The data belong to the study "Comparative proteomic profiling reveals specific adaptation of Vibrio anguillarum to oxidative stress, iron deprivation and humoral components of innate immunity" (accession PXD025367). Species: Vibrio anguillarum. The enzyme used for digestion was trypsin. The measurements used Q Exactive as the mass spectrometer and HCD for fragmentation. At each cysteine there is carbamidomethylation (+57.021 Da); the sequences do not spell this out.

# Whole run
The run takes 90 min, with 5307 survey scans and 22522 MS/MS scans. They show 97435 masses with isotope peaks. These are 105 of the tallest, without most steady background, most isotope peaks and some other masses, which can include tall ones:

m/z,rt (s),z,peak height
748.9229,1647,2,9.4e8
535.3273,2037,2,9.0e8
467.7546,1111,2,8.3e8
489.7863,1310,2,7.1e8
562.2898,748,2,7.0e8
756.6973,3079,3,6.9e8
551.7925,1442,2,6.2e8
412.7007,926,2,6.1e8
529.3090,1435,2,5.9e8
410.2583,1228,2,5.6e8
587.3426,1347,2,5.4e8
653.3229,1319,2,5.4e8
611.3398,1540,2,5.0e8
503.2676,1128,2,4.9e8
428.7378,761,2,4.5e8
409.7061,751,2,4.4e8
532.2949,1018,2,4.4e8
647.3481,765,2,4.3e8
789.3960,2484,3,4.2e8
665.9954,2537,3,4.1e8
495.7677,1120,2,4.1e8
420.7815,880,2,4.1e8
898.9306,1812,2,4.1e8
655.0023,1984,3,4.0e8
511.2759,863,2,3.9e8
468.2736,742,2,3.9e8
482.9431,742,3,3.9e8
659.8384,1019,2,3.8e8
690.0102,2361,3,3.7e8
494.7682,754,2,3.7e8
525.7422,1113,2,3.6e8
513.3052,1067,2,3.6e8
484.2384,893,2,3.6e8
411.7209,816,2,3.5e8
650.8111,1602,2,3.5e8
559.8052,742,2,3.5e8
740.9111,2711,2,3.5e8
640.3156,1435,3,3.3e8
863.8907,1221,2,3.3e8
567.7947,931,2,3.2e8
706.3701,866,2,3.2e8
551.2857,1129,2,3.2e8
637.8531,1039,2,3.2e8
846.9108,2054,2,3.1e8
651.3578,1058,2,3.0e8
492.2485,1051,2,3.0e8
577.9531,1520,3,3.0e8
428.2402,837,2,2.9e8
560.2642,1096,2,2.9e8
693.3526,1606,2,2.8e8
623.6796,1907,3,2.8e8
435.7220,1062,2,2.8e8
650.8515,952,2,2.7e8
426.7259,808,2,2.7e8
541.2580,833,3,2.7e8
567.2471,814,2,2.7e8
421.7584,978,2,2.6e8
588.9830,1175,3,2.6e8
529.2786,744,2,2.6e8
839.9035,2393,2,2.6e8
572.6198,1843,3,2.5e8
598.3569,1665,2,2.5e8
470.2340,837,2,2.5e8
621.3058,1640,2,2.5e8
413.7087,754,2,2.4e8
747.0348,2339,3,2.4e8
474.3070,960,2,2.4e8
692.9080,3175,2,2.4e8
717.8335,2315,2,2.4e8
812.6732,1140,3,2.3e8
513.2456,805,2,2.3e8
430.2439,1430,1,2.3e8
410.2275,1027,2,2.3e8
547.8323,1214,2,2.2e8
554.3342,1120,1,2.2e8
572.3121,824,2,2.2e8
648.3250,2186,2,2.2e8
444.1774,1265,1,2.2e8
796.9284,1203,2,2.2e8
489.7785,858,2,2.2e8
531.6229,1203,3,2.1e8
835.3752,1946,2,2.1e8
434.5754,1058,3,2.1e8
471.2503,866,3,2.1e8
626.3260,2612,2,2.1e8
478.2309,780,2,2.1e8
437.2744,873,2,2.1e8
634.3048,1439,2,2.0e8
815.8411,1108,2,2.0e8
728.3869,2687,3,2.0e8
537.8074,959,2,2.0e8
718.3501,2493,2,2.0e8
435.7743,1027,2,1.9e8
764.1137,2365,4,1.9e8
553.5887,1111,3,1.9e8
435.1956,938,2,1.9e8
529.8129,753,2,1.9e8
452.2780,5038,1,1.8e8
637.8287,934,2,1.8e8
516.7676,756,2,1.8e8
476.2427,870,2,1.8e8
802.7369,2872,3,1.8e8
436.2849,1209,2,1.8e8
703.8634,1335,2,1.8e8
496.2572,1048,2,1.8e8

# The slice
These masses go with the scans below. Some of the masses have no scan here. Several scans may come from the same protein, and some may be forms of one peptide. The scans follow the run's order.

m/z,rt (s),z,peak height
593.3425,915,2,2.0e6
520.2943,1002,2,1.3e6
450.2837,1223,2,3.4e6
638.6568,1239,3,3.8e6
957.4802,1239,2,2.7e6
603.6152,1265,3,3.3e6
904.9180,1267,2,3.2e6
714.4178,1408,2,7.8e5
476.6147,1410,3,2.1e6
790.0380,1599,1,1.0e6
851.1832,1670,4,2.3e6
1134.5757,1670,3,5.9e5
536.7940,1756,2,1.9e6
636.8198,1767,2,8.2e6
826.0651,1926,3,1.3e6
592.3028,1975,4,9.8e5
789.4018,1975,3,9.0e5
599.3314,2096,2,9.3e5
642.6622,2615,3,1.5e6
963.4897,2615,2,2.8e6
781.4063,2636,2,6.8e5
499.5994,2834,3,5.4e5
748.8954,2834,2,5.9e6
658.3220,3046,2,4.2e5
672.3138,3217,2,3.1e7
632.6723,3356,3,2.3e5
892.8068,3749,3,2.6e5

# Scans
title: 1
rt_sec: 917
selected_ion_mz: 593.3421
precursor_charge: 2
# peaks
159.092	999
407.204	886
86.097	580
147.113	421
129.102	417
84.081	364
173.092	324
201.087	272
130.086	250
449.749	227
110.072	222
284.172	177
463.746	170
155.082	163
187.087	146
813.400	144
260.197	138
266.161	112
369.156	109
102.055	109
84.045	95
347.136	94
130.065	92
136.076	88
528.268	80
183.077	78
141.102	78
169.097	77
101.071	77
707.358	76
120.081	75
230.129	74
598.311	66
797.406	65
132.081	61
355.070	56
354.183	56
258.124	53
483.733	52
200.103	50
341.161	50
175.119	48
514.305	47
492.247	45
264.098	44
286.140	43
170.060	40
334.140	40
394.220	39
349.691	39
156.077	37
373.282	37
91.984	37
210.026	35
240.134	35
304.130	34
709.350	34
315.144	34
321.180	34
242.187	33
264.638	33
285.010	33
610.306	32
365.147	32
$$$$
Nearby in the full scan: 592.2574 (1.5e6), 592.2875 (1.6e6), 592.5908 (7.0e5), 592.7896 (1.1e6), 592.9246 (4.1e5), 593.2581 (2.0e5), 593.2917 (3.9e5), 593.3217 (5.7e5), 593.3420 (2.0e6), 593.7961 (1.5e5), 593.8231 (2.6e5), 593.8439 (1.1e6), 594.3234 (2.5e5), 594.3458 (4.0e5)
What each peak is: immonium K-NH3 = 84.08; immonium L/I = 86.10; immonium H = 110.07; y1-H2O = 129.10; y1-NH3 = 130.09; immonium Y = 136.08; y1 = 147.11; y2-H2O = 242.19; y2 = 260.20; internal IGD = 286.14; b5++ = 321.18; b6++ = 349.69; y3 = 373.28; b7++ = 407.20; b8++ = 463.75; b4 = 528.27; b7 = 813.40
Sequences that fit:
1. RYAHIGDIIK (prob. 0.99)
Source protein: Large ribosomal subunit protein uL14 (rplN, A0A191W6J1)

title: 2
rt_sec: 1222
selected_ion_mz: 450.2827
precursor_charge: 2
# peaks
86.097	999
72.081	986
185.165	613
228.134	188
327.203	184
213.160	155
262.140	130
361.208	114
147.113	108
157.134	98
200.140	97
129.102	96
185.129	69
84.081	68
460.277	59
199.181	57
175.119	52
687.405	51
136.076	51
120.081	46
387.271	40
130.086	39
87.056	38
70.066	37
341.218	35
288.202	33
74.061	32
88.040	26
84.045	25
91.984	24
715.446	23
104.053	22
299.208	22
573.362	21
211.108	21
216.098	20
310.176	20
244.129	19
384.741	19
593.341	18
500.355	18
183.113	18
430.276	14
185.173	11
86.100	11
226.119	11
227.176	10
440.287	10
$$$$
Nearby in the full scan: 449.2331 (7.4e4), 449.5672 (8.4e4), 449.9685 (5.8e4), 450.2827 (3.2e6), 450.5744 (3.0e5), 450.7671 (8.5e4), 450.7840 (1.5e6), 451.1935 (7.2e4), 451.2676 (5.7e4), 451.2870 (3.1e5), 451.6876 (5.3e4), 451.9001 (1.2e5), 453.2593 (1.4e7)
What each peak is: immonium V = 72.08; immonium K-NH3 = 84.08; immonium L/I = 86.10; immonium N = 87.06; immonium D = 88.04; y1-H2O = 129.10; y1-NH3 = 130.09; y1 = 147.11; a2 = 185.17; internal LN-CO = 200.14; b2 = 213.16; internal LN = 228.13; y2-H2O = 244.13; y2 = 262.14; a3 = 299.21; b3-NH3 = 310.18; b3 = 327.20; internal LNL = 341.22; y3 = 361.21; b4 = 440.29; y4 = 460.28; y5 = 573.36; y6 = 687.41
Sequences that fit:
1. VLNLVVDK (prob. 0.99)
Source protein: UPF0125 protein ERJ77_06630 (ERJ77_06630, A0AAW4BCR0)

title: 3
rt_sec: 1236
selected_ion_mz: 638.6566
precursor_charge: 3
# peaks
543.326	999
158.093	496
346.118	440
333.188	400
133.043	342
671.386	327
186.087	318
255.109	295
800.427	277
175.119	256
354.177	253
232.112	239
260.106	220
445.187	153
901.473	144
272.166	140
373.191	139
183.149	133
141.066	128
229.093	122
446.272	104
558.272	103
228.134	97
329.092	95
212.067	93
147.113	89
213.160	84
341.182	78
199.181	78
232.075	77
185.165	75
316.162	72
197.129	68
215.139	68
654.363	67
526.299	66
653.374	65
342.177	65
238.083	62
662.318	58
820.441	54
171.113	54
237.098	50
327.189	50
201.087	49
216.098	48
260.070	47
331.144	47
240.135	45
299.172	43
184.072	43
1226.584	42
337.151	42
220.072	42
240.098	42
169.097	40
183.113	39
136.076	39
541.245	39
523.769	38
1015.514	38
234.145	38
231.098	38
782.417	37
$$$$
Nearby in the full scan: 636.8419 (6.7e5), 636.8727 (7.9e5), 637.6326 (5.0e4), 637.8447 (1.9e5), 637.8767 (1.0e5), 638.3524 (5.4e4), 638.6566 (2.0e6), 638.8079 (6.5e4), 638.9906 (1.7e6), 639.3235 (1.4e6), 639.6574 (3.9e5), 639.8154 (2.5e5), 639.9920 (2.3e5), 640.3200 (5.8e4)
What each peak is: immonium C(cam) = 133.04; a2 = 158.09; internal IG = 171.11; y1 = 175.12; internal VL-CO = 185.17; b2 = 186.09; internal VL = 213.16; internal NT = 216.10; internal LN = 228.13; internal NN = 229.09; internal TE = 231.10; internal AC = 232.08; internal CV-CO = 232.11; internal CV = 260.11; y5++ = 272.17; y3-NH3 = 316.16; y6-H2O++ = 327.19; b3-NH3 = 329.09; internal ACV = 331.14; y3 = 333.19; internal LNN = 342.18; b3 = 346.12; internal CVL = 373.19; b4 = 445.19; y4 = 446.27; y5-NH3 = 526.30; b5-NH3 = 541.25; y5 = 543.33; b5 = 558.27; y6-H2O = 653.37; y6-NH3 = 654.36; y6 = 671.39; y7-H2O = 782.42; y7 = 800.43; y8 = 901.47; y9 = 1015.51; y11-NH3 = 1226.58
Sequences that fit:
1. NACVLLNNNTEQPIGTR (prob. 0.99)
Source protein: Large ribosomal subunit protein uL14 (rplN, A0A191W6J1)

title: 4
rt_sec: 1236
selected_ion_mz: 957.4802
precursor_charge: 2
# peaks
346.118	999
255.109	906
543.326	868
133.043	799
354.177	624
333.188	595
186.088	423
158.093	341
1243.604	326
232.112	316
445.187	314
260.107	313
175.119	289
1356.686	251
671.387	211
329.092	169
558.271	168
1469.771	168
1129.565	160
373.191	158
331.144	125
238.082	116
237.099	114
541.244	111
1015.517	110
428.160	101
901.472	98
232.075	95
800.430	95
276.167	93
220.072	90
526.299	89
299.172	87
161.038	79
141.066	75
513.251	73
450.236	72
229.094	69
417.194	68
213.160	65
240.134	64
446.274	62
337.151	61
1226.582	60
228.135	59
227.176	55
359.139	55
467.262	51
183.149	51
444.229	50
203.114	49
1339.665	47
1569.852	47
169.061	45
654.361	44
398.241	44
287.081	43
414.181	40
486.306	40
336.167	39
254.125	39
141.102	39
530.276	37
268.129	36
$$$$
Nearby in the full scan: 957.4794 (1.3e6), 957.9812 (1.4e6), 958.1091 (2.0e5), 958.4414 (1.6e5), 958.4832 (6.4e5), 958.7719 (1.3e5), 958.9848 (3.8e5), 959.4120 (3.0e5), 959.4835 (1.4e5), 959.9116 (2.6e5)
The same neutral mass as scan 3, in a different charge state and at about the same time. Recurring here: that scan's y1, y3, y4, y5, y6, y7, y8 and y9.
What each peak is: immonium C(cam) = 133.04; a2 = 158.09; b2-NH3 = 169.06; y1 = 175.12; b2 = 186.09; internal VL = 213.16; internal LL = 227.18; internal LN = 228.14; internal NN = 229.09; internal AC = 232.08; internal CV-CO = 232.11; internal CV = 260.11; y2 = 276.17; b3-NH3 = 329.09; internal ACV = 331.14; y3 = 333.19; b3 = 346.12; internal CVL = 373.19; a4 = 417.19; b4-NH3 = 428.16; internal ACVL = 444.23; b4 = 445.19; y4 = 446.27; y5-NH3 = 526.30; a5 = 530.28; b5-NH3 = 541.24; y5 = 543.33; b5 = 558.27; y6-NH3 = 654.36; y6 = 671.39; y7 = 800.43; y8 = 901.47; y9 = 1015.52; y10 = 1129.57; y11-NH3 = 1226.58; y11 = 1243.60; y12-NH3 = 1339.67; y12 = 1356.69; y13 = 1469.77
Sequences that fit:
1. NACVLLNNNTEQPIGTR (prob. 0.99)
Source protein: Large ribosomal subunit protein uL14 (rplN, A0A191W6J1)

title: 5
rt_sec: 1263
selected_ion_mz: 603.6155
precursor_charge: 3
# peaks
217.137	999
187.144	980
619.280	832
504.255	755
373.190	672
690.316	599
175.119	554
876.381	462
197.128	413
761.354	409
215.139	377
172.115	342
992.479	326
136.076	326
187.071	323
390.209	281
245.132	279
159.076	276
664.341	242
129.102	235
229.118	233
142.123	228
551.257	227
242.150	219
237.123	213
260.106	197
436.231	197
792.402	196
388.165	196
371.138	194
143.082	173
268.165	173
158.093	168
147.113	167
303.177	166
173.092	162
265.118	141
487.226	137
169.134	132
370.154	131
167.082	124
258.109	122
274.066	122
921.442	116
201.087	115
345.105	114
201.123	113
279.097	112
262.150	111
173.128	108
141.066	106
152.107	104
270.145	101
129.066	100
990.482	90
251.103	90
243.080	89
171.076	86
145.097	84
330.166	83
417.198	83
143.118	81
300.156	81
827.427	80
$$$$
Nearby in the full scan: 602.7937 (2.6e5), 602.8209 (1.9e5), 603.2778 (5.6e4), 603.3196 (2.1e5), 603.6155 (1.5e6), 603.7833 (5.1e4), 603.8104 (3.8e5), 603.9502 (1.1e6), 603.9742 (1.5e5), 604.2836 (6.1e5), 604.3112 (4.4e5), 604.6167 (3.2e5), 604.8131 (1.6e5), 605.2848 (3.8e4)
What each peak is: internal GA = 129.07; internal AA = 143.08; y1-NH3 = 158.09; internal DA-CO = 159.08; y1 = 175.12; internal DA = 187.07; internal TL-CO = 187.14; internal TL-H2O = 197.13; internal LD-CO = 201.12; internal TL = 215.14; a2 = 217.14; internal LD = 229.12; internal IQ = 242.15; b2 = 245.13; internal DAA = 258.11; internal QM = 260.11; internal LDA = 300.16; y3 = 303.18; internal TLD = 330.17; b3 = 373.19; internal QMQ = 388.17; y4 = 390.21; internal STLD = 417.20; y5-NH3 = 487.23; y5 = 504.26; y6 = 619.28; y7 = 690.32; y8 = 761.35; y9 = 876.38
Sequences that fit:
1. MIQMQSTLDAADNSGAR (prob. 0.99)
Source protein: Large ribosomal subunit protein uL14 (rplN, A0A191W6J1)

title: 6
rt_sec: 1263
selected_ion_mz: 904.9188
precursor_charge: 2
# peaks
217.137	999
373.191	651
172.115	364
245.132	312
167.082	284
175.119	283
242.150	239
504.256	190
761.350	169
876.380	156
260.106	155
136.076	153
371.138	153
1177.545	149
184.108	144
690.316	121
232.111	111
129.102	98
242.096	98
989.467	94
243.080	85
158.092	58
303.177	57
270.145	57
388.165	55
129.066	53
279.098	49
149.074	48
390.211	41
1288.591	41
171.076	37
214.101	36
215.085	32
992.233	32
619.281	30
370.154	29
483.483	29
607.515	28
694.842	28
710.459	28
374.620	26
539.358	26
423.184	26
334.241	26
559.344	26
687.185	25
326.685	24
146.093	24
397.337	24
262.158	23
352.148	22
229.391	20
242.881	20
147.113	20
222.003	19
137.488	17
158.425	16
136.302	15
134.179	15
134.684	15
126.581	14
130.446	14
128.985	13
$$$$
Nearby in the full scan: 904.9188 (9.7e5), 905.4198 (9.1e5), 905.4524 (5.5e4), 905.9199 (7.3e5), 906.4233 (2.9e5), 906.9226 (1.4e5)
The same neutral mass as scan 5, in a different charge state and at about the same time. The peaks in common include scan 5's y1, y3, y4, y5, y6, y7, y8 and y9.
What each peak is: internal GA = 129.07; y1-NH3 = 158.09; y1 = 175.12; a2 = 217.14; internal QM-CO = 232.11; internal IQ = 242.15; b2 = 245.13; internal QM = 260.11; y3 = 303.18; b3 = 373.19; internal QMQ = 388.17; y4 = 390.21; y5 = 504.26; y6 = 619.28; y7 = 690.32; y8 = 761.35; y9 = 876.38; y10 = 989.47; y12 = 1177.55
Sequences that fit:
1. MIQMQSTLDAADNSGAR (prob. 0.99)
Source protein: Large ribosomal subunit protein uL14 (rplN, A0A191W6J1)

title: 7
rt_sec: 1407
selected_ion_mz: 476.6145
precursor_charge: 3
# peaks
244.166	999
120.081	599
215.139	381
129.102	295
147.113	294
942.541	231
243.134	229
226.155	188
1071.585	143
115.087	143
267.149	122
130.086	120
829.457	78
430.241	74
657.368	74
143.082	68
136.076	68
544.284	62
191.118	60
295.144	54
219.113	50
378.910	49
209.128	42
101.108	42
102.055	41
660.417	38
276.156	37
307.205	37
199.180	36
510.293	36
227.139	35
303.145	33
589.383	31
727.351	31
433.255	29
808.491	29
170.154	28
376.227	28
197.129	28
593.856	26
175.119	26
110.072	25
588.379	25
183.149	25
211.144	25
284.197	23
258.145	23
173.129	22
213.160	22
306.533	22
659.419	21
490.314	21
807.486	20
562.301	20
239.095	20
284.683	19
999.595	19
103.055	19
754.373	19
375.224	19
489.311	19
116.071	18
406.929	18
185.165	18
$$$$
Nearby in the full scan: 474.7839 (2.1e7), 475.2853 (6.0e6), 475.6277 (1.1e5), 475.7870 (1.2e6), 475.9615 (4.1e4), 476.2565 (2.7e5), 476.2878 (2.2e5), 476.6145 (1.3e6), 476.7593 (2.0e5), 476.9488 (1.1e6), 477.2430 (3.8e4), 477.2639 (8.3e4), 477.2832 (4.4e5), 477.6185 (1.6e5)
What each peak is: immonium K = 101.11; immonium E = 102.06; y1-H2O = 129.10; y1-NH3 = 130.09; immonium Y = 136.08; y1 = 147.11; internal PL-CO = 183.15; internal PL = 211.14; a2 = 215.14; y2-H2O = 226.16; y2-NH3 = 227.14; b2 = 243.13; y2 = 244.17; internal IYR = 433.26; internal PLLAD = 510.29; internal EIYR = 562.30; b5-H2O = 657.37
Sequences that fit:
1. IEIYRPLLADPK (prob. 0.90)
Source protein: UPF0125 protein ERJ77_06630 (ERJ77_06630, A0AAW4BCR0)

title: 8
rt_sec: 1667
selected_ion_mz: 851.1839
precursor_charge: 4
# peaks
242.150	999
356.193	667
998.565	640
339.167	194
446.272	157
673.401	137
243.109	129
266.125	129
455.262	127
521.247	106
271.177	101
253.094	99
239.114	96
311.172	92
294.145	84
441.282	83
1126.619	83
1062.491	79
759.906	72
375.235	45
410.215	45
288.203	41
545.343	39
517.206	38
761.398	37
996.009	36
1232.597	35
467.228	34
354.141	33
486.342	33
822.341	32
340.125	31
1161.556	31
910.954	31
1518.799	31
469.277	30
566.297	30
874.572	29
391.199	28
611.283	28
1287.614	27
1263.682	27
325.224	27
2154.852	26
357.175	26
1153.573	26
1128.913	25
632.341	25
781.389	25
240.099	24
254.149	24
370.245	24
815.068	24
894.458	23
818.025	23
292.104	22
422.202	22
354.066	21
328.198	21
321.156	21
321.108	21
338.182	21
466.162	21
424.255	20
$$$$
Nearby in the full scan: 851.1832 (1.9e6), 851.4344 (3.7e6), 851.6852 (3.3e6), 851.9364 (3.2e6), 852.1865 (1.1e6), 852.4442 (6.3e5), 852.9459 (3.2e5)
What each peak is: internal TH = 239.11; b2 = 242.15; internal QN = 243.11; internal HD = 253.09; internal HQ = 266.13; y2-NH3 = 271.18; y2 = 288.20; a3 = 328.20; b3-H2O = 338.18; b3-NH3 = 339.17; internal HDS = 340.13; internal THD = 354.14; b3 = 356.19; internal VEQ = 357.18; y3 = 375.24; internal QVY = 391.20; a4 = 441.28; y4 = 446.27; internal NIQV = 455.26; b4 = 469.28; internal YTHD = 517.21; y5 = 545.34; y11++ = 632.34; y6 = 673.40; y14++ = 759.91; y9 = 998.57; y10 = 1126.62; y11 = 1263.68; y14 = 1518.80
Sequences that fit:
1. IQNIQVYTHDSIGLGEDGPTHQPVEQVASLR (prob. 0.90)
Source protein: Transketolase (tkt, A0A7U6FQ80)

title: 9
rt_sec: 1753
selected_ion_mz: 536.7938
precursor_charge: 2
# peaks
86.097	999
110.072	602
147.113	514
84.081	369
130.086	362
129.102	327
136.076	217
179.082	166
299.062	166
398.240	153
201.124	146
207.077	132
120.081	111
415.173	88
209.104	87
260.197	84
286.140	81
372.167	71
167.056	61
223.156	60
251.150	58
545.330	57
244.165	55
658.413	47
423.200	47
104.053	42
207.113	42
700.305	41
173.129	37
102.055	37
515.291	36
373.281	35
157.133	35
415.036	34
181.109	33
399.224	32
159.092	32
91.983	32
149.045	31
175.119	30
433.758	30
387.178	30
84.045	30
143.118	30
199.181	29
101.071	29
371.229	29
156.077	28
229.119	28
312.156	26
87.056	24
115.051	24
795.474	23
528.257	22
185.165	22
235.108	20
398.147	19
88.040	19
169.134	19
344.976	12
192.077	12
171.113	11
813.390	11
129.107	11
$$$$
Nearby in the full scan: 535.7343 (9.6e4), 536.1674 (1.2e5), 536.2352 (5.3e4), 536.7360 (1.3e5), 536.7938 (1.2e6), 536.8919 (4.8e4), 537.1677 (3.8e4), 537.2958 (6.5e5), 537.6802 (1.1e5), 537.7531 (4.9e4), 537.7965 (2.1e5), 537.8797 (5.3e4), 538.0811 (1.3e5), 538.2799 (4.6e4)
Relative to scan 1, the neutral mass is about 113.10 Da lighter. Recurring here: that scan's y1, y2 and y3. Moved by the same mass: that scan's b4 to 415.17 (b3 here), b7 to 700.31 (b6 here).
What each peak is: immonium K-NH3 = 84.08; immonium L/I = 86.10; immonium D = 88.04; immonium H = 110.07; y1-H2O = 129.10; y1-NH3 = 130.09; immonium Y = 136.08; internal IG-CO = 143.12; y1 = 147.11; internal IG = 171.11; a1 = 179.08; internal AH-CO = 181.11; internal DI-CO = 201.12; b1 = 207.08; internal AH = 209.10; internal HI-CO = 223.16; internal DI = 229.12; internal HI = 251.15; y2 = 260.20; internal IGD = 286.14; y3 = 373.28; a3 = 387.18; y7++ = 398.24; internal IGDI = 399.22; b3 = 415.17; internal HIGD = 423.20; y8++ = 433.76; b4 = 528.26; y5 = 545.33; y6 = 658.41; b6 = 700.31; y7 = 795.47; b7 = 813.39
Sequences that fit:
1. [Carbamyl]-YAHIGDIIK (prob. 0.85)
Source protein: Large ribosomal subunit protein uL14 (rplN, A0A191W6J1)

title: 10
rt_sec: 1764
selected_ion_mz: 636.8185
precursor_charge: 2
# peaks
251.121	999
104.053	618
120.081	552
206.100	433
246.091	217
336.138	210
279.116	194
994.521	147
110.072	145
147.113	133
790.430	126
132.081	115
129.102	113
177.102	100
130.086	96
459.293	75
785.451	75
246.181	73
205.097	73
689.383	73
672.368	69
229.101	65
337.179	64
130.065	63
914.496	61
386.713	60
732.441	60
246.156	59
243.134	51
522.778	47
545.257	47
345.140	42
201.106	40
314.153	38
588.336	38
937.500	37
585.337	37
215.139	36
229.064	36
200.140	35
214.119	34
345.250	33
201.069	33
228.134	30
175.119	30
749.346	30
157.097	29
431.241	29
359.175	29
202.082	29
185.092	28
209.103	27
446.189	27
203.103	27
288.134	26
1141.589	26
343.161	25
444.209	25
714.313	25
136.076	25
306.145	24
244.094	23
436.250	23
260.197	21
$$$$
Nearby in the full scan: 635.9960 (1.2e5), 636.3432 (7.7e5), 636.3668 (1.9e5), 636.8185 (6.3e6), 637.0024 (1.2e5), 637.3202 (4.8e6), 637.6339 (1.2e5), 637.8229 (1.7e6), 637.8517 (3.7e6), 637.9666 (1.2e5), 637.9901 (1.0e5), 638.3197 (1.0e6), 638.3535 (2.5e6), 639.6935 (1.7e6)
What each peak is: immonium M = 104.05; immonium F = 120.08; y1-H2O = 129.10; y1-NH3 = 130.09; y1 = 147.11; internal FG-CO = 177.10; internal TT-H2O = 185.09; internal TT = 203.10; internal FG = 205.10; internal NV = 214.12; internal EN = 244.09; y2 = 246.18; a2 = 251.12; b2 = 279.12; internal GFT-H2O = 288.13; internal GFT = 306.15; b3 = 336.14; internal ENV = 343.16; internal TEN = 345.14; y3 = 345.25; y7-H2O++ = 386.71; internal TENV = 444.21; internal TTEN = 446.19; y4 = 459.29; y5 = 588.34; y6 = 689.38; y7 = 790.43; y8 = 937.50; y9 = 994.52; y10 = 1141.59
Sequences that fit:
1. MFGFTTENVVK (prob. 0.99)
Source protein: Transketolase (tkt, A0A7U6FQ80)

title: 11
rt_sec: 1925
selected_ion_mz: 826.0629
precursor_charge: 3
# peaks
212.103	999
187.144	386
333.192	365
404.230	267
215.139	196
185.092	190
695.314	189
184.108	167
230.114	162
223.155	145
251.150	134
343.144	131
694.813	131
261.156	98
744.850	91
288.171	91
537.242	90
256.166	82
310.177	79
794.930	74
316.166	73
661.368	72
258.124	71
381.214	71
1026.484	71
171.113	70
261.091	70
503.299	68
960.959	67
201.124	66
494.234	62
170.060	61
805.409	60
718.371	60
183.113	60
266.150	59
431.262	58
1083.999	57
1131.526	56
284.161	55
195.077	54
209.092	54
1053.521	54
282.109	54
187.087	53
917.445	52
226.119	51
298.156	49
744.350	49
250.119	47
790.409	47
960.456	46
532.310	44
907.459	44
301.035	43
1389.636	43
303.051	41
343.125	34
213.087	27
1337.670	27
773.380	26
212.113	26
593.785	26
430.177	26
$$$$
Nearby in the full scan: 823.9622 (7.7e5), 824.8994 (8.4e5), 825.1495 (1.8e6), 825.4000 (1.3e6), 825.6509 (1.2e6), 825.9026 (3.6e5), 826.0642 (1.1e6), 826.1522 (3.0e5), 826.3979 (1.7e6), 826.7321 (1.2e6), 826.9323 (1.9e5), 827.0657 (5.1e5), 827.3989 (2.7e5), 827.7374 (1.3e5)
What each peak is: a2 = 187.14; b2 = 215.14; y2-NH3 = 316.17; y2 = 333.19; internal PNM = 343.14; y3 = 404.23; internal PNMS = 430.18; y4 = 503.30; y6 = 661.37; y13++ = 773.38; y7 = 790.41; y16++ = 960.46; y16++ M+1 = 960.96; y19++ = 1131.53; y12 = 1389.64
Sequences that fit:
1. LTPNMSTWRPCDQVESAVAWK (prob. 0.90)
Source protein: Transketolase (tkt, A0A7U6FQ80)
Probably mixed in: HIQDQHAQDISDVISASDPSVFTSGETGLNK [z=4] - b2 = 251.15; y2 = 261.16; y4 = 431.26; b4 = 494.23; y5 = 532.31; y7 = 718.37; y8 = 805.41; y10 = 1053.52

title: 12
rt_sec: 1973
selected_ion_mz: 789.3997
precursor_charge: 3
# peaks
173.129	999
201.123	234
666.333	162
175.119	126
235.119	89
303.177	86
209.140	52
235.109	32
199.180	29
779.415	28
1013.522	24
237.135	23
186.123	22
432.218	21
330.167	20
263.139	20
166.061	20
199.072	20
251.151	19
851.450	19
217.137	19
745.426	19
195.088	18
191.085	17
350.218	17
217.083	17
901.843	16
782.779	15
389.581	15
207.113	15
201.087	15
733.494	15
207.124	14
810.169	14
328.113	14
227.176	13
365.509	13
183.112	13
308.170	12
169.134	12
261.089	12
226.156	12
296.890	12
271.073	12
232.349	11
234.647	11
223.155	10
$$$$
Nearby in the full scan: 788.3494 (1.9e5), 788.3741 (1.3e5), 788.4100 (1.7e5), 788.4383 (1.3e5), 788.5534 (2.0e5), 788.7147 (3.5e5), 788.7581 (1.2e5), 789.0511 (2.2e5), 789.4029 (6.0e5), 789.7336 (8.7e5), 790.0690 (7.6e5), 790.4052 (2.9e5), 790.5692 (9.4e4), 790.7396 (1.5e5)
What each peak is: a2 = 173.13; y1 = 175.12; b2-H2O = 183.11; internal ES-H2O = 199.07; b2 = 201.12; internal YA-CO = 207.11; internal PH-CO = 207.12; internal HV-CO = 209.14; internal ES = 217.08; internal IH-CO = 223.16; internal YA = 235.11; internal PH = 235.12; internal HV = 237.14; internal IH = 251.15; internal EM = 261.09; internal VY = 263.14; y2 = 303.18; b3 = 330.17; internal IHV = 350.22; y3 = 432.22; y5 = 666.33; y6 = 779.42; y8 = 1013.52
Sequences that fit:
1. SIESEMIHVEVVYALPHEQR (prob. 0.90)
Source protein: UPF0125 protein ERJ77_06630 (ERJ77_06630, A0AAW4BCR0)

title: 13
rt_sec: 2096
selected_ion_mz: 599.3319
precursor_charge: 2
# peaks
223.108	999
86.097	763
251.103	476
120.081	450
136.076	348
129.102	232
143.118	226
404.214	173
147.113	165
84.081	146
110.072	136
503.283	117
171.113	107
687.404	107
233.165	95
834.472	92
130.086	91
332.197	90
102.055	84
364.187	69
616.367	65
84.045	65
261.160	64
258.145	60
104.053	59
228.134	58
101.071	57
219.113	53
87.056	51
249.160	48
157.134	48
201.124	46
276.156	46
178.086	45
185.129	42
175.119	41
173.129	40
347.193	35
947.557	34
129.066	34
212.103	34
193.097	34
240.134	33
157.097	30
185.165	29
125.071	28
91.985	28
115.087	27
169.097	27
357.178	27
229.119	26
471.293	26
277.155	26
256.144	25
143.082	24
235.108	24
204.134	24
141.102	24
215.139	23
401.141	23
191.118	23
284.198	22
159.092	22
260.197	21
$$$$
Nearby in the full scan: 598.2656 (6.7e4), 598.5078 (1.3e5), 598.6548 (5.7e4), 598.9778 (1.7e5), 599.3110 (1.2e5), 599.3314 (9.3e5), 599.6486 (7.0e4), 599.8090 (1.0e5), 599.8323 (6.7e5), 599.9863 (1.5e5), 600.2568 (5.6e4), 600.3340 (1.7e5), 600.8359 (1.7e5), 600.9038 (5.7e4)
What each peak is: immonium E-H2O = 84.05; immonium K-NH3 = 84.08; immonium L/I = 86.10; internal GA-CO = 101.07; immonium E = 102.06; immonium F = 120.08; internal GA = 129.07; y1-H2O = 129.10; y1-NH3 = 130.09; immonium Y = 136.08; y1 = 147.11; internal VG = 157.10; internal AI-CO = 157.13; internal AI = 185.13; internal FA-CO = 191.12; internal FA = 219.11; a2 = 223.11; internal VGA = 228.13; internal LF-CO = 233.17; internal YL-CO = 249.16; b2 = 251.10; y2-H2O = 258.15; internal LF = 261.16; y2 = 276.16; internal YL = 277.16; internal AIV = 284.20; internal LFA = 332.20; y3 = 347.19; internal VGAE = 357.18; b3 = 364.19; y4 = 404.21; y5 = 503.28; y6 = 616.37; y7 = 687.40; y8 = 834.47; y9 = 947.56
Sequences that fit:
1. SYLFAIVGAEK (prob. 0.99)
Source protein: Ubiquinone biosynthesis O-methyltransferase (ubiG, A0AAW4BAS3)

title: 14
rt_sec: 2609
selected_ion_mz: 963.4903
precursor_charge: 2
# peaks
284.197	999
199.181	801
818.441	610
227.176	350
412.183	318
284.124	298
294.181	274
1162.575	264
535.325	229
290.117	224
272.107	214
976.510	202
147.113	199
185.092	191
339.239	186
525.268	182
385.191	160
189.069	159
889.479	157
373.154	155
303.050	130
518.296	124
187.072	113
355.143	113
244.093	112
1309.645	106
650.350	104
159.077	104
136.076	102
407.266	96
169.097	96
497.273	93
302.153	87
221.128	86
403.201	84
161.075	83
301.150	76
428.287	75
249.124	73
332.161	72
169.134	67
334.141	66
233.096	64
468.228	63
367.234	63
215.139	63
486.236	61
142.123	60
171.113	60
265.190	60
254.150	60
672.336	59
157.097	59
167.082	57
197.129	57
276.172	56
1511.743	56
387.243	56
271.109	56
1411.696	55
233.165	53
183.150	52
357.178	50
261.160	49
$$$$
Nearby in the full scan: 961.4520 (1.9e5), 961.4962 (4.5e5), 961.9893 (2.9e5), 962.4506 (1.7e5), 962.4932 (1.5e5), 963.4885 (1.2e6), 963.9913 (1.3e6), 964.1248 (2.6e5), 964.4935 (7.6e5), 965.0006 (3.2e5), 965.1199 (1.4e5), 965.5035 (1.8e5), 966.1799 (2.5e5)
What each peak is: y1 = 147.11; internal SA = 159.08; internal GM-CO = 161.08; internal AP = 169.10; internal IG = 171.11; internal GE = 187.07; internal GM = 189.07; a2 = 199.18; internal TF-CO = 221.13; b2 = 227.18; internal MT = 233.10; internal LF-CO = 233.17; internal DQ = 244.09; internal TF = 249.12; internal LF = 261.16; internal GMT-H2O = 272.11; y2-H2O = 276.17; internal PAD = 284.12; b3 = 284.20; internal GMT = 290.12; y2 = 294.18; internal IGM = 302.15; internal MTT = 334.14; internal DQL = 357.18; internal IGMT = 403.20; y3 = 407.27; internal PADQ = 412.18; y4-NH3 = 518.30; internal PADQL = 525.27; y4 = 535.33; y5 = 650.35; internal PADQLF = 672.34; y7 = 818.44; y8 = 889.48; y9 = 976.51; y11 = 1162.58; y12 = 1309.65; y14 = 1511.74
Sequences that fit:
1. IIGMTTFGESAPADQLFK (prob. 0.99)
Source protein: Transketolase (tkt, A0A7U6FQ80)

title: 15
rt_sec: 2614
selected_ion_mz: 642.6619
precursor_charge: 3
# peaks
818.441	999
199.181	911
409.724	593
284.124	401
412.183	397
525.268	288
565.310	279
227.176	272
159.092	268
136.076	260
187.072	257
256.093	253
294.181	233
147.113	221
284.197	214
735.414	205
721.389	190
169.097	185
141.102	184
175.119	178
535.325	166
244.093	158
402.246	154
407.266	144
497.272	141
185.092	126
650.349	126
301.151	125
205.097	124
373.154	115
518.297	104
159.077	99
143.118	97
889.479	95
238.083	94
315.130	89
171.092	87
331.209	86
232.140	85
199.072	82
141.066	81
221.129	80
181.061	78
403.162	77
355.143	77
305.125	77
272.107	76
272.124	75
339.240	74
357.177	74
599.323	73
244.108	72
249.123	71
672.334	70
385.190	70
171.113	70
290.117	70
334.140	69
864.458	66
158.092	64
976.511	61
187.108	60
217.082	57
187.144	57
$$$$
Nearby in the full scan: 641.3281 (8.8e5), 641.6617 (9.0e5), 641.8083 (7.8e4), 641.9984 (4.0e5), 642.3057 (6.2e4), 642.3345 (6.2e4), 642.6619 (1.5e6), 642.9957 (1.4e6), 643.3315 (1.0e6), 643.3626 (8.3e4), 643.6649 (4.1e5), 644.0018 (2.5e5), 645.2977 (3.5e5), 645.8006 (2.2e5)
Same neutral mass as scan 14, in a different charge state and at about the same time. The peaks in common include scan 14's y1, y2, y3, y4, y5, y7, y8 and y9.
What each peak is: internal SA-H2O = 141.07; internal AP-CO = 141.10; internal IG-CO = 143.12; y1 = 147.11; internal SA = 159.08; internal AP = 169.10; internal IG = 171.11; internal GE = 187.07; internal ES-H2O = 199.07; a2 = 199.18; internal FG = 205.10; internal ES = 217.08; internal TF-CO = 221.13; b2 = 227.18; internal DQ = 244.09; internal TF = 249.12; internal GMT-H2O = 272.11; internal PAD = 284.12; b3 = 284.20; internal GMT = 290.12; y2 = 294.18; internal ADQ = 315.13; internal MTT = 334.14; internal DQL = 357.18; y3 = 407.27; y7++ = 409.72; internal PADQ = 412.18; y4-NH3 = 518.30; internal PADQL = 525.27; y4 = 535.33; b6-H2O = 599.32; y5 = 650.35; internal PADQLF = 672.33; y6 = 721.39; y7 = 818.44; y8 = 889.48; y9 = 976.51
Sequences that fit:
1. IIGMTTFGESAPADQLFK (prob. 0.99)
Source protein: Transketolase (tkt, A0A7U6FQ80)
Probably mixed in: DKDLLTEGWEGIYAVGR [z=3] - y1 = 175.12; y2 = 232.14; y3 = 331.21; y4 = 402.25; y5 = 565.31; y7 = 735.41; y8 = 864.46

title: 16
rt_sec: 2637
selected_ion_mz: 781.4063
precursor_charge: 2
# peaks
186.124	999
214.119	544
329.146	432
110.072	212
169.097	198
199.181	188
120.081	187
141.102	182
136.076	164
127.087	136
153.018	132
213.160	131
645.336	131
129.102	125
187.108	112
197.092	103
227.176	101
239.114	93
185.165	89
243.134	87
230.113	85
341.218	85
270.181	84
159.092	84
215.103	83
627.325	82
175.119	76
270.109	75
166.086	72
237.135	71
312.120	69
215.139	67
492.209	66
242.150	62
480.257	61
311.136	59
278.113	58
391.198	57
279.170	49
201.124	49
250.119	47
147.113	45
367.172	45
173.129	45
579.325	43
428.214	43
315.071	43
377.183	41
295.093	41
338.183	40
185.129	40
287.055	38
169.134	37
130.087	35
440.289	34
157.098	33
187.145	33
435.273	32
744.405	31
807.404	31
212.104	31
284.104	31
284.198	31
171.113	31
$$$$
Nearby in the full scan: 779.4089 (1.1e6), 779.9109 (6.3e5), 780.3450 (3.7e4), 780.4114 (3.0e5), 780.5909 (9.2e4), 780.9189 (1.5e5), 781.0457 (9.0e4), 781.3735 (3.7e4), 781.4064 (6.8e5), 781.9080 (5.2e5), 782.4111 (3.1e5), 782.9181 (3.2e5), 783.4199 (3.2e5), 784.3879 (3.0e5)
What each peak is: immonium H = 110.07; immonium F = 120.08; immonium Y = 136.08; y1 = 166.09; internal IV-CO = 185.17; a2 = 186.12; internal VD-CO = 187.11; b2-NH3 = 197.09; internal TQ-H2O = 212.10; internal IV = 213.16; b2 = 214.12; internal VD = 215.10; internal TQ = 230.11; internal VH = 237.14; internal HT = 239.11; internal QL = 242.15; internal NY-CO = 250.12; internal NY = 278.11; y2 = 279.17; b3-H2O = 311.14; b3-NH3 = 312.12; b3 = 329.15; internal VHT = 338.18; internal HTQ = 367.17; internal VNY = 377.18; internal NYI = 391.20; b4 = 428.21; internal HTQL = 480.26; internal DVNY = 492.21; y5-H2O = 627.33; y5 = 645.34; y6 = 744.41
Sequences that fit:
1. NVDVNYIVHTQLF (prob. 0.99)
Source protein: Ubiquinone biosynthesis O-methyltransferase (ubiG, A0AAW4BAS3)

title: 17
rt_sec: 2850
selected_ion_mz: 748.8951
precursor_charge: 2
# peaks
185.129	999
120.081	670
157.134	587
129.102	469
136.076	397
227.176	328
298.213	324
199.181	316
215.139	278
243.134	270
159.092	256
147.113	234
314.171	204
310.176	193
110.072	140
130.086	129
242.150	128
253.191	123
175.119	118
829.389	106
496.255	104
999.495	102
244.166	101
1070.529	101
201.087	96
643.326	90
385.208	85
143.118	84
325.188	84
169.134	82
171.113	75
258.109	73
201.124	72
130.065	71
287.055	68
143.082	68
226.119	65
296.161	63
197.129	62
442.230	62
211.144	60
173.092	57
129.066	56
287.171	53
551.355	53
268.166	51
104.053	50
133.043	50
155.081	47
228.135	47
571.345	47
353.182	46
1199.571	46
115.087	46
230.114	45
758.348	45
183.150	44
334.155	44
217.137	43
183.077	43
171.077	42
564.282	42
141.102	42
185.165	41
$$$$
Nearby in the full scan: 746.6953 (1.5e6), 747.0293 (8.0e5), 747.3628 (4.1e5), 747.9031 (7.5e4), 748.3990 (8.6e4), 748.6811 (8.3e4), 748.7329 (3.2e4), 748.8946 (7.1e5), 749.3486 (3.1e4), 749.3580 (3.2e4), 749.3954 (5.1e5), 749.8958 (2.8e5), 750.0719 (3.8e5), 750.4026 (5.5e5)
What each peak is: immonium F = 120.08; internal AG = 129.07; y1-H2O = 129.10; y1-NH3 = 130.09; immonium Y = 136.08; internal GI-CO = 143.12; y1 = 147.11; a2 = 157.13; immonium W = 159.09; internal GI = 171.11; internal EA-CO = 173.09; internal EA-H2O = 183.08; b2 = 185.13; internal EA = 201.09; internal IE-CO = 215.14; internal AGI = 242.15; internal IE = 243.13; internal EAG = 258.11; internal AIE-H2O = 296.16; b3 = 298.21; y2 = 310.18; internal AIE = 314.17; internal FW = 334.16; internal AIEA = 385.21; y3 = 496.26; y4 = 643.33; y5 = 758.35; y6 = 829.39; y8 = 999.50; y9 = 1070.53; y10 = 1199.57
Sequences that fit:
1. IAIEAGIADFWYK (prob. 0.99)
Source protein: Transketolase (tkt, A0A7U6FQ80)

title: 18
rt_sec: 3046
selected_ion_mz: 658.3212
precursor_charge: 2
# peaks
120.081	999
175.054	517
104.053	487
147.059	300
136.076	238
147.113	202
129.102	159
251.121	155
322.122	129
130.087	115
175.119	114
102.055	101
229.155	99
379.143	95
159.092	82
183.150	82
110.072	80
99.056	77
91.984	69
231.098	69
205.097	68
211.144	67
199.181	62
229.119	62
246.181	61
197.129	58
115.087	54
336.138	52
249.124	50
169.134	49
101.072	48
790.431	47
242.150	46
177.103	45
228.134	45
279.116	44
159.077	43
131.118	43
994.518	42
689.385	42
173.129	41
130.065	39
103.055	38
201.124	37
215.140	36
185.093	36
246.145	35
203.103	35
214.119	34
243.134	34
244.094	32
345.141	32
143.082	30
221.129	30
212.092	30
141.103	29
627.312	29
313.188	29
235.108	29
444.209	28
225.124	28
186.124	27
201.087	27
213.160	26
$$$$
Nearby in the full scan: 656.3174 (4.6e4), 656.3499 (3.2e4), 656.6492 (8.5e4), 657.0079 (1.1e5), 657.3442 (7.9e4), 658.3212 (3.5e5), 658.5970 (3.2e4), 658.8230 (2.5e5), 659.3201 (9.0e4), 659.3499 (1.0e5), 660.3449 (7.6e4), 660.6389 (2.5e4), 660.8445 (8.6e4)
Compared with scan 10, the neutral mass is about 43.01 Da heavier. Shared peaks include that scan's y1, y2, y6, y7 and y9. Shifted by that mass: scan 10's b2 to 322.12, b3 to 379.14.
What each peak is: immonium E = 102.06; immonium M = 104.05; immonium F = 120.08; y1-H2O = 129.10; y1-NH3 = 130.09; a1 = 147.06; y1 = 147.11; b1 = 175.05; internal FG-CO = 177.10; internal TT-H2O = 185.09; internal NV-CO = 186.12; internal TT = 203.10; internal FG = 205.10; internal NV = 214.12; internal FT-CO = 221.13; y2-NH3 = 229.16; internal TE = 231.10; internal EN = 244.09; y2 = 246.18; internal FT = 249.12; internal NVV = 313.19; b2 = 322.12; internal TEN = 345.14; b3 = 379.14; internal TENV = 444.21; y6 = 689.39; y7 = 790.43; y9 = 994.52
Sequences that fit:
1. [Carbamyl]-MFGFTTENVVK (prob. 0.90)
Source protein: Transketolase (tkt, A0A7U6FQ80)

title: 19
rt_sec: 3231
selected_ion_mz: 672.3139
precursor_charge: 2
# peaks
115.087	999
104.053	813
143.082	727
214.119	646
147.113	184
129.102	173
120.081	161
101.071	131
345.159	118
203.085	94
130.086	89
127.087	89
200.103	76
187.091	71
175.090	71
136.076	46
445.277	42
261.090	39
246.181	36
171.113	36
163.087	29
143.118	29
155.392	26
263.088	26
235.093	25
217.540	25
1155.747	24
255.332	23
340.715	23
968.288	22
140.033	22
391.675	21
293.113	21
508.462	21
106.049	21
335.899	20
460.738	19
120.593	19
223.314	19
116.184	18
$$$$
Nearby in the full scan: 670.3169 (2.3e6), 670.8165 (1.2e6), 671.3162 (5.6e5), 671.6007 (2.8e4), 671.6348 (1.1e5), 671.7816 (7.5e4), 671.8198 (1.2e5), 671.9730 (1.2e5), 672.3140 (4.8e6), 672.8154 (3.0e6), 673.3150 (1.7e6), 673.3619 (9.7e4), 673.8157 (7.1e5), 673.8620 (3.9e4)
What each peak is: no ion series assigned
Sequences that fit: no peptide assigned

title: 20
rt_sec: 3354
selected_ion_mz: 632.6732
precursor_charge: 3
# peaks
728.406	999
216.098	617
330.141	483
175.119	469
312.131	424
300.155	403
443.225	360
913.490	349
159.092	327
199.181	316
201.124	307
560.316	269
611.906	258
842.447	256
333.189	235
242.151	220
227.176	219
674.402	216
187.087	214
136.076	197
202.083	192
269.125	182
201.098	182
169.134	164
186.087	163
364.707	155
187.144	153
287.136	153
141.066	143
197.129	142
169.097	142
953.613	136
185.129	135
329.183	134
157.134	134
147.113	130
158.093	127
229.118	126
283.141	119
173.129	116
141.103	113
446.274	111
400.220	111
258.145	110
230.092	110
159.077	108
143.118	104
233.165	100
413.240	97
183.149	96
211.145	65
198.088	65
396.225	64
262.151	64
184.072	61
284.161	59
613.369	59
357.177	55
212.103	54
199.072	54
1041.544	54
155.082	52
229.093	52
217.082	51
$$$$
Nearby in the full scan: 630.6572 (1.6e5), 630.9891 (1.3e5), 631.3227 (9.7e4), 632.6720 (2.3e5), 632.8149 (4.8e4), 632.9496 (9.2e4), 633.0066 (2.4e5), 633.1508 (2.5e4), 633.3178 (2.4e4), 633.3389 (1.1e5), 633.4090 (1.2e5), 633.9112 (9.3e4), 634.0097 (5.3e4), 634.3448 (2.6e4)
What each peak is: y1-NH3 = 158.09; y1 = 175.12; b2-H2O = 184.07; b2 = 202.08; y2 = 262.15; internal ANP = 283.14; internal IAD = 300.16; b3-H2O = 312.13; internal SQI = 329.18; b3 = 330.14; y3 = 333.19; internal DLQ = 357.18; y7++ = 364.71; internal PANI = 396.23; internal IIAD = 413.24; b4 = 443.23; y4 = 446.27; y5 = 560.32; y7 = 728.41; y8 = 842.45; y9 = 913.49; y10 = 1041.54
Sequences that fit:
1. [Carbamyl]-ASQIIADLQANPANIASR (prob. 0.90)
Source protein: Transketolase (tkt, A0A7U6FQ80)

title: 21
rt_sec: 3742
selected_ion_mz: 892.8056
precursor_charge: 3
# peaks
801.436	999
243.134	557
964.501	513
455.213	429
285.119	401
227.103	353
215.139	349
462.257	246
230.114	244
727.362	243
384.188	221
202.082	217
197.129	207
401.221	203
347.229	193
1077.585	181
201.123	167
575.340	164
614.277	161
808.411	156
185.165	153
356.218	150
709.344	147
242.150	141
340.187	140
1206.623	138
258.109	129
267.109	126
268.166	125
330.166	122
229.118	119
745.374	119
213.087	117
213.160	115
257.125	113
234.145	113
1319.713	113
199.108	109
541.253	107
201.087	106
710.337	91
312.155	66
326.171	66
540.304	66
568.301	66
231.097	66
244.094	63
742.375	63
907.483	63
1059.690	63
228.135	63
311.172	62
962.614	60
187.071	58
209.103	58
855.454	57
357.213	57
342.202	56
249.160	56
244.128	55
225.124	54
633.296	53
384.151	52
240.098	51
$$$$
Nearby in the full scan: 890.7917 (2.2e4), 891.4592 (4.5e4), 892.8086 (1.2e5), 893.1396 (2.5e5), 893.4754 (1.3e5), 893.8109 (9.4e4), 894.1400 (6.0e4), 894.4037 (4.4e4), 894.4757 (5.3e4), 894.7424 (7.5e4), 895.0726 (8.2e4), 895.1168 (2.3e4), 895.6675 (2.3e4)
What each peak is: internal VL-CO = 185.17; internal TI-H2O = 197.13; internal PE-CO = 199.11; internal TV = 201.12; b2 = 202.08; internal ET-H2O = 213.09; internal VL = 213.16; internal TI = 215.14; internal LE-H2O = 225.12; internal PE = 227.10; internal VE = 229.12; internal ET = 231.10; y2 = 234.15; internal IQ = 242.15; internal LE = 243.13; internal SGV = 244.13; internal QQ = 257.13; b3-H2O = 285.12; internal TVE-H2O = 312.16; internal TVE = 330.17; internal PEI = 340.19; internal VLE = 342.20; y3 = 347.23; internal LEL = 356.22; internal SGVL = 357.21; b4-H2O = 384.19; y7++ = 401.22; internal PEID = 455.21; y4 = 462.26; internal PEIDL = 568.30; y5 = 575.34; b6-H2O = 614.28; b7-H2O = 727.36; b7 = 745.37; y7 = 801.44; y8 = 964.50; y9 = 1077.59; y10 = 1206.62; y11 = 1319.71
Sequences that fit:
1. NSTVETIIQQSGVLELYPEIDLSK (prob. 0.90)
Source protein: UPF0125 protein ERJ77_06630 (ERJ77_06630, A0AAW4BCR0)

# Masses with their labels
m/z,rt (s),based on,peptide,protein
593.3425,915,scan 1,RYAHIGDIIK,rplN
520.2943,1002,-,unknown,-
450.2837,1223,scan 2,VLNLVVDK,UPF0125 protein ERJ77_06630 (A0AAW4BCR0)
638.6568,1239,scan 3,NACVLLNNNTEQPIGTR,rplN
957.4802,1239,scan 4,NACVLLNNNTEQPIGTR,rplN
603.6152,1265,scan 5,MIQMQSTLDAADNSGAR,rplN
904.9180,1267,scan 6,MIQMQSTLDAADNSGAR,rplN
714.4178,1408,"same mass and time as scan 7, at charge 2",IEIYRPLLADPK,UPF0125 protein ERJ77_06630 (A0AAW4BCR0)
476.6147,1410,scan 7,IEIYRPLLADPK,UPF0125 protein ERJ77_06630 (A0AAW4BCR0)
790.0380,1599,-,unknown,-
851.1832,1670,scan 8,IQNIQVYTHDSIGLGEDGPTHQPVEQVASLR,tkt
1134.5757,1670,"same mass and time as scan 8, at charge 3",IQNIQVYTHDSIGLGEDGPTHQPVEQVASLR,tkt
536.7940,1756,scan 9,[Carbamyl]-YAHIGDIIK,rplN
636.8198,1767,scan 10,MFGFTTENVVK,tkt
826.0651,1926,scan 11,LTPNMSTWRPCDQVESAVAWK,tkt
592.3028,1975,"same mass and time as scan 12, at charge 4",SIESEMIHVEVVYALPHEQR,UPF0125 protein ERJ77_06630 (A0AAW4BCR0)
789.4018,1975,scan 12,SIESEMIHVEVVYALPHEQR,UPF0125 protein ERJ77_06630 (A0AAW4BCR0)
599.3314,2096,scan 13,SYLFAIVGAEK,ubiG
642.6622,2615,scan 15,IIGMTTFGESAPADQLFK,tkt
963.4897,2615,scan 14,IIGMTTFGESAPADQLFK,tkt
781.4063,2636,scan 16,NVDVNYIVHTQLF,ubiG
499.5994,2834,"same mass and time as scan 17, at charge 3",IAIEAGIADFWYK,tkt
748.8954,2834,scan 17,IAIEAGIADFWYK,tkt
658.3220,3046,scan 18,[Carbamyl]-MFGFTTENVVK,tkt
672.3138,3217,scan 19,unknown,-
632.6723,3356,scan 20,[Carbamyl]-ASQIIADLQANPANIASR,tkt
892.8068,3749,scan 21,NSTVETIIQQSGVLELYPEIDLSK,UPF0125 protein ERJ77_06630 (A0AAW4BCR0)

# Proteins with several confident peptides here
- Scans 1, 3, 4, 5, 6 and 9: 4 peptides of Large ribosomal subunit protein uL14 (rplN, A0A191W6J1). These scans cover residues 1-17, 31-40 and 82-98 of its 123 residues.
- Scans 2, 7, 12 and 21: 4 peptides of UPF0125 protein ERJ77_06630 (ERJ77_06630, A0AAW4BCR0). These scans cover residues 2-53 and 75-86 of its 100 residues.
- Scans 8, 10, 11, 14, 15, 17, 18 and 20: 6 peptides of Transketolase (tkt, A0A7U6FQ80). These scans cover residues 363-380, 476-527, 632-644 and 652-680 of its 687 residues.
- Scans 13 and 16: 2 peptides of Ubiquinone biosynthesis O-methyltransferase (ubiG, A0AAW4BAS3). These scans cover residues 161-171 and 223-235 of its 235 residues.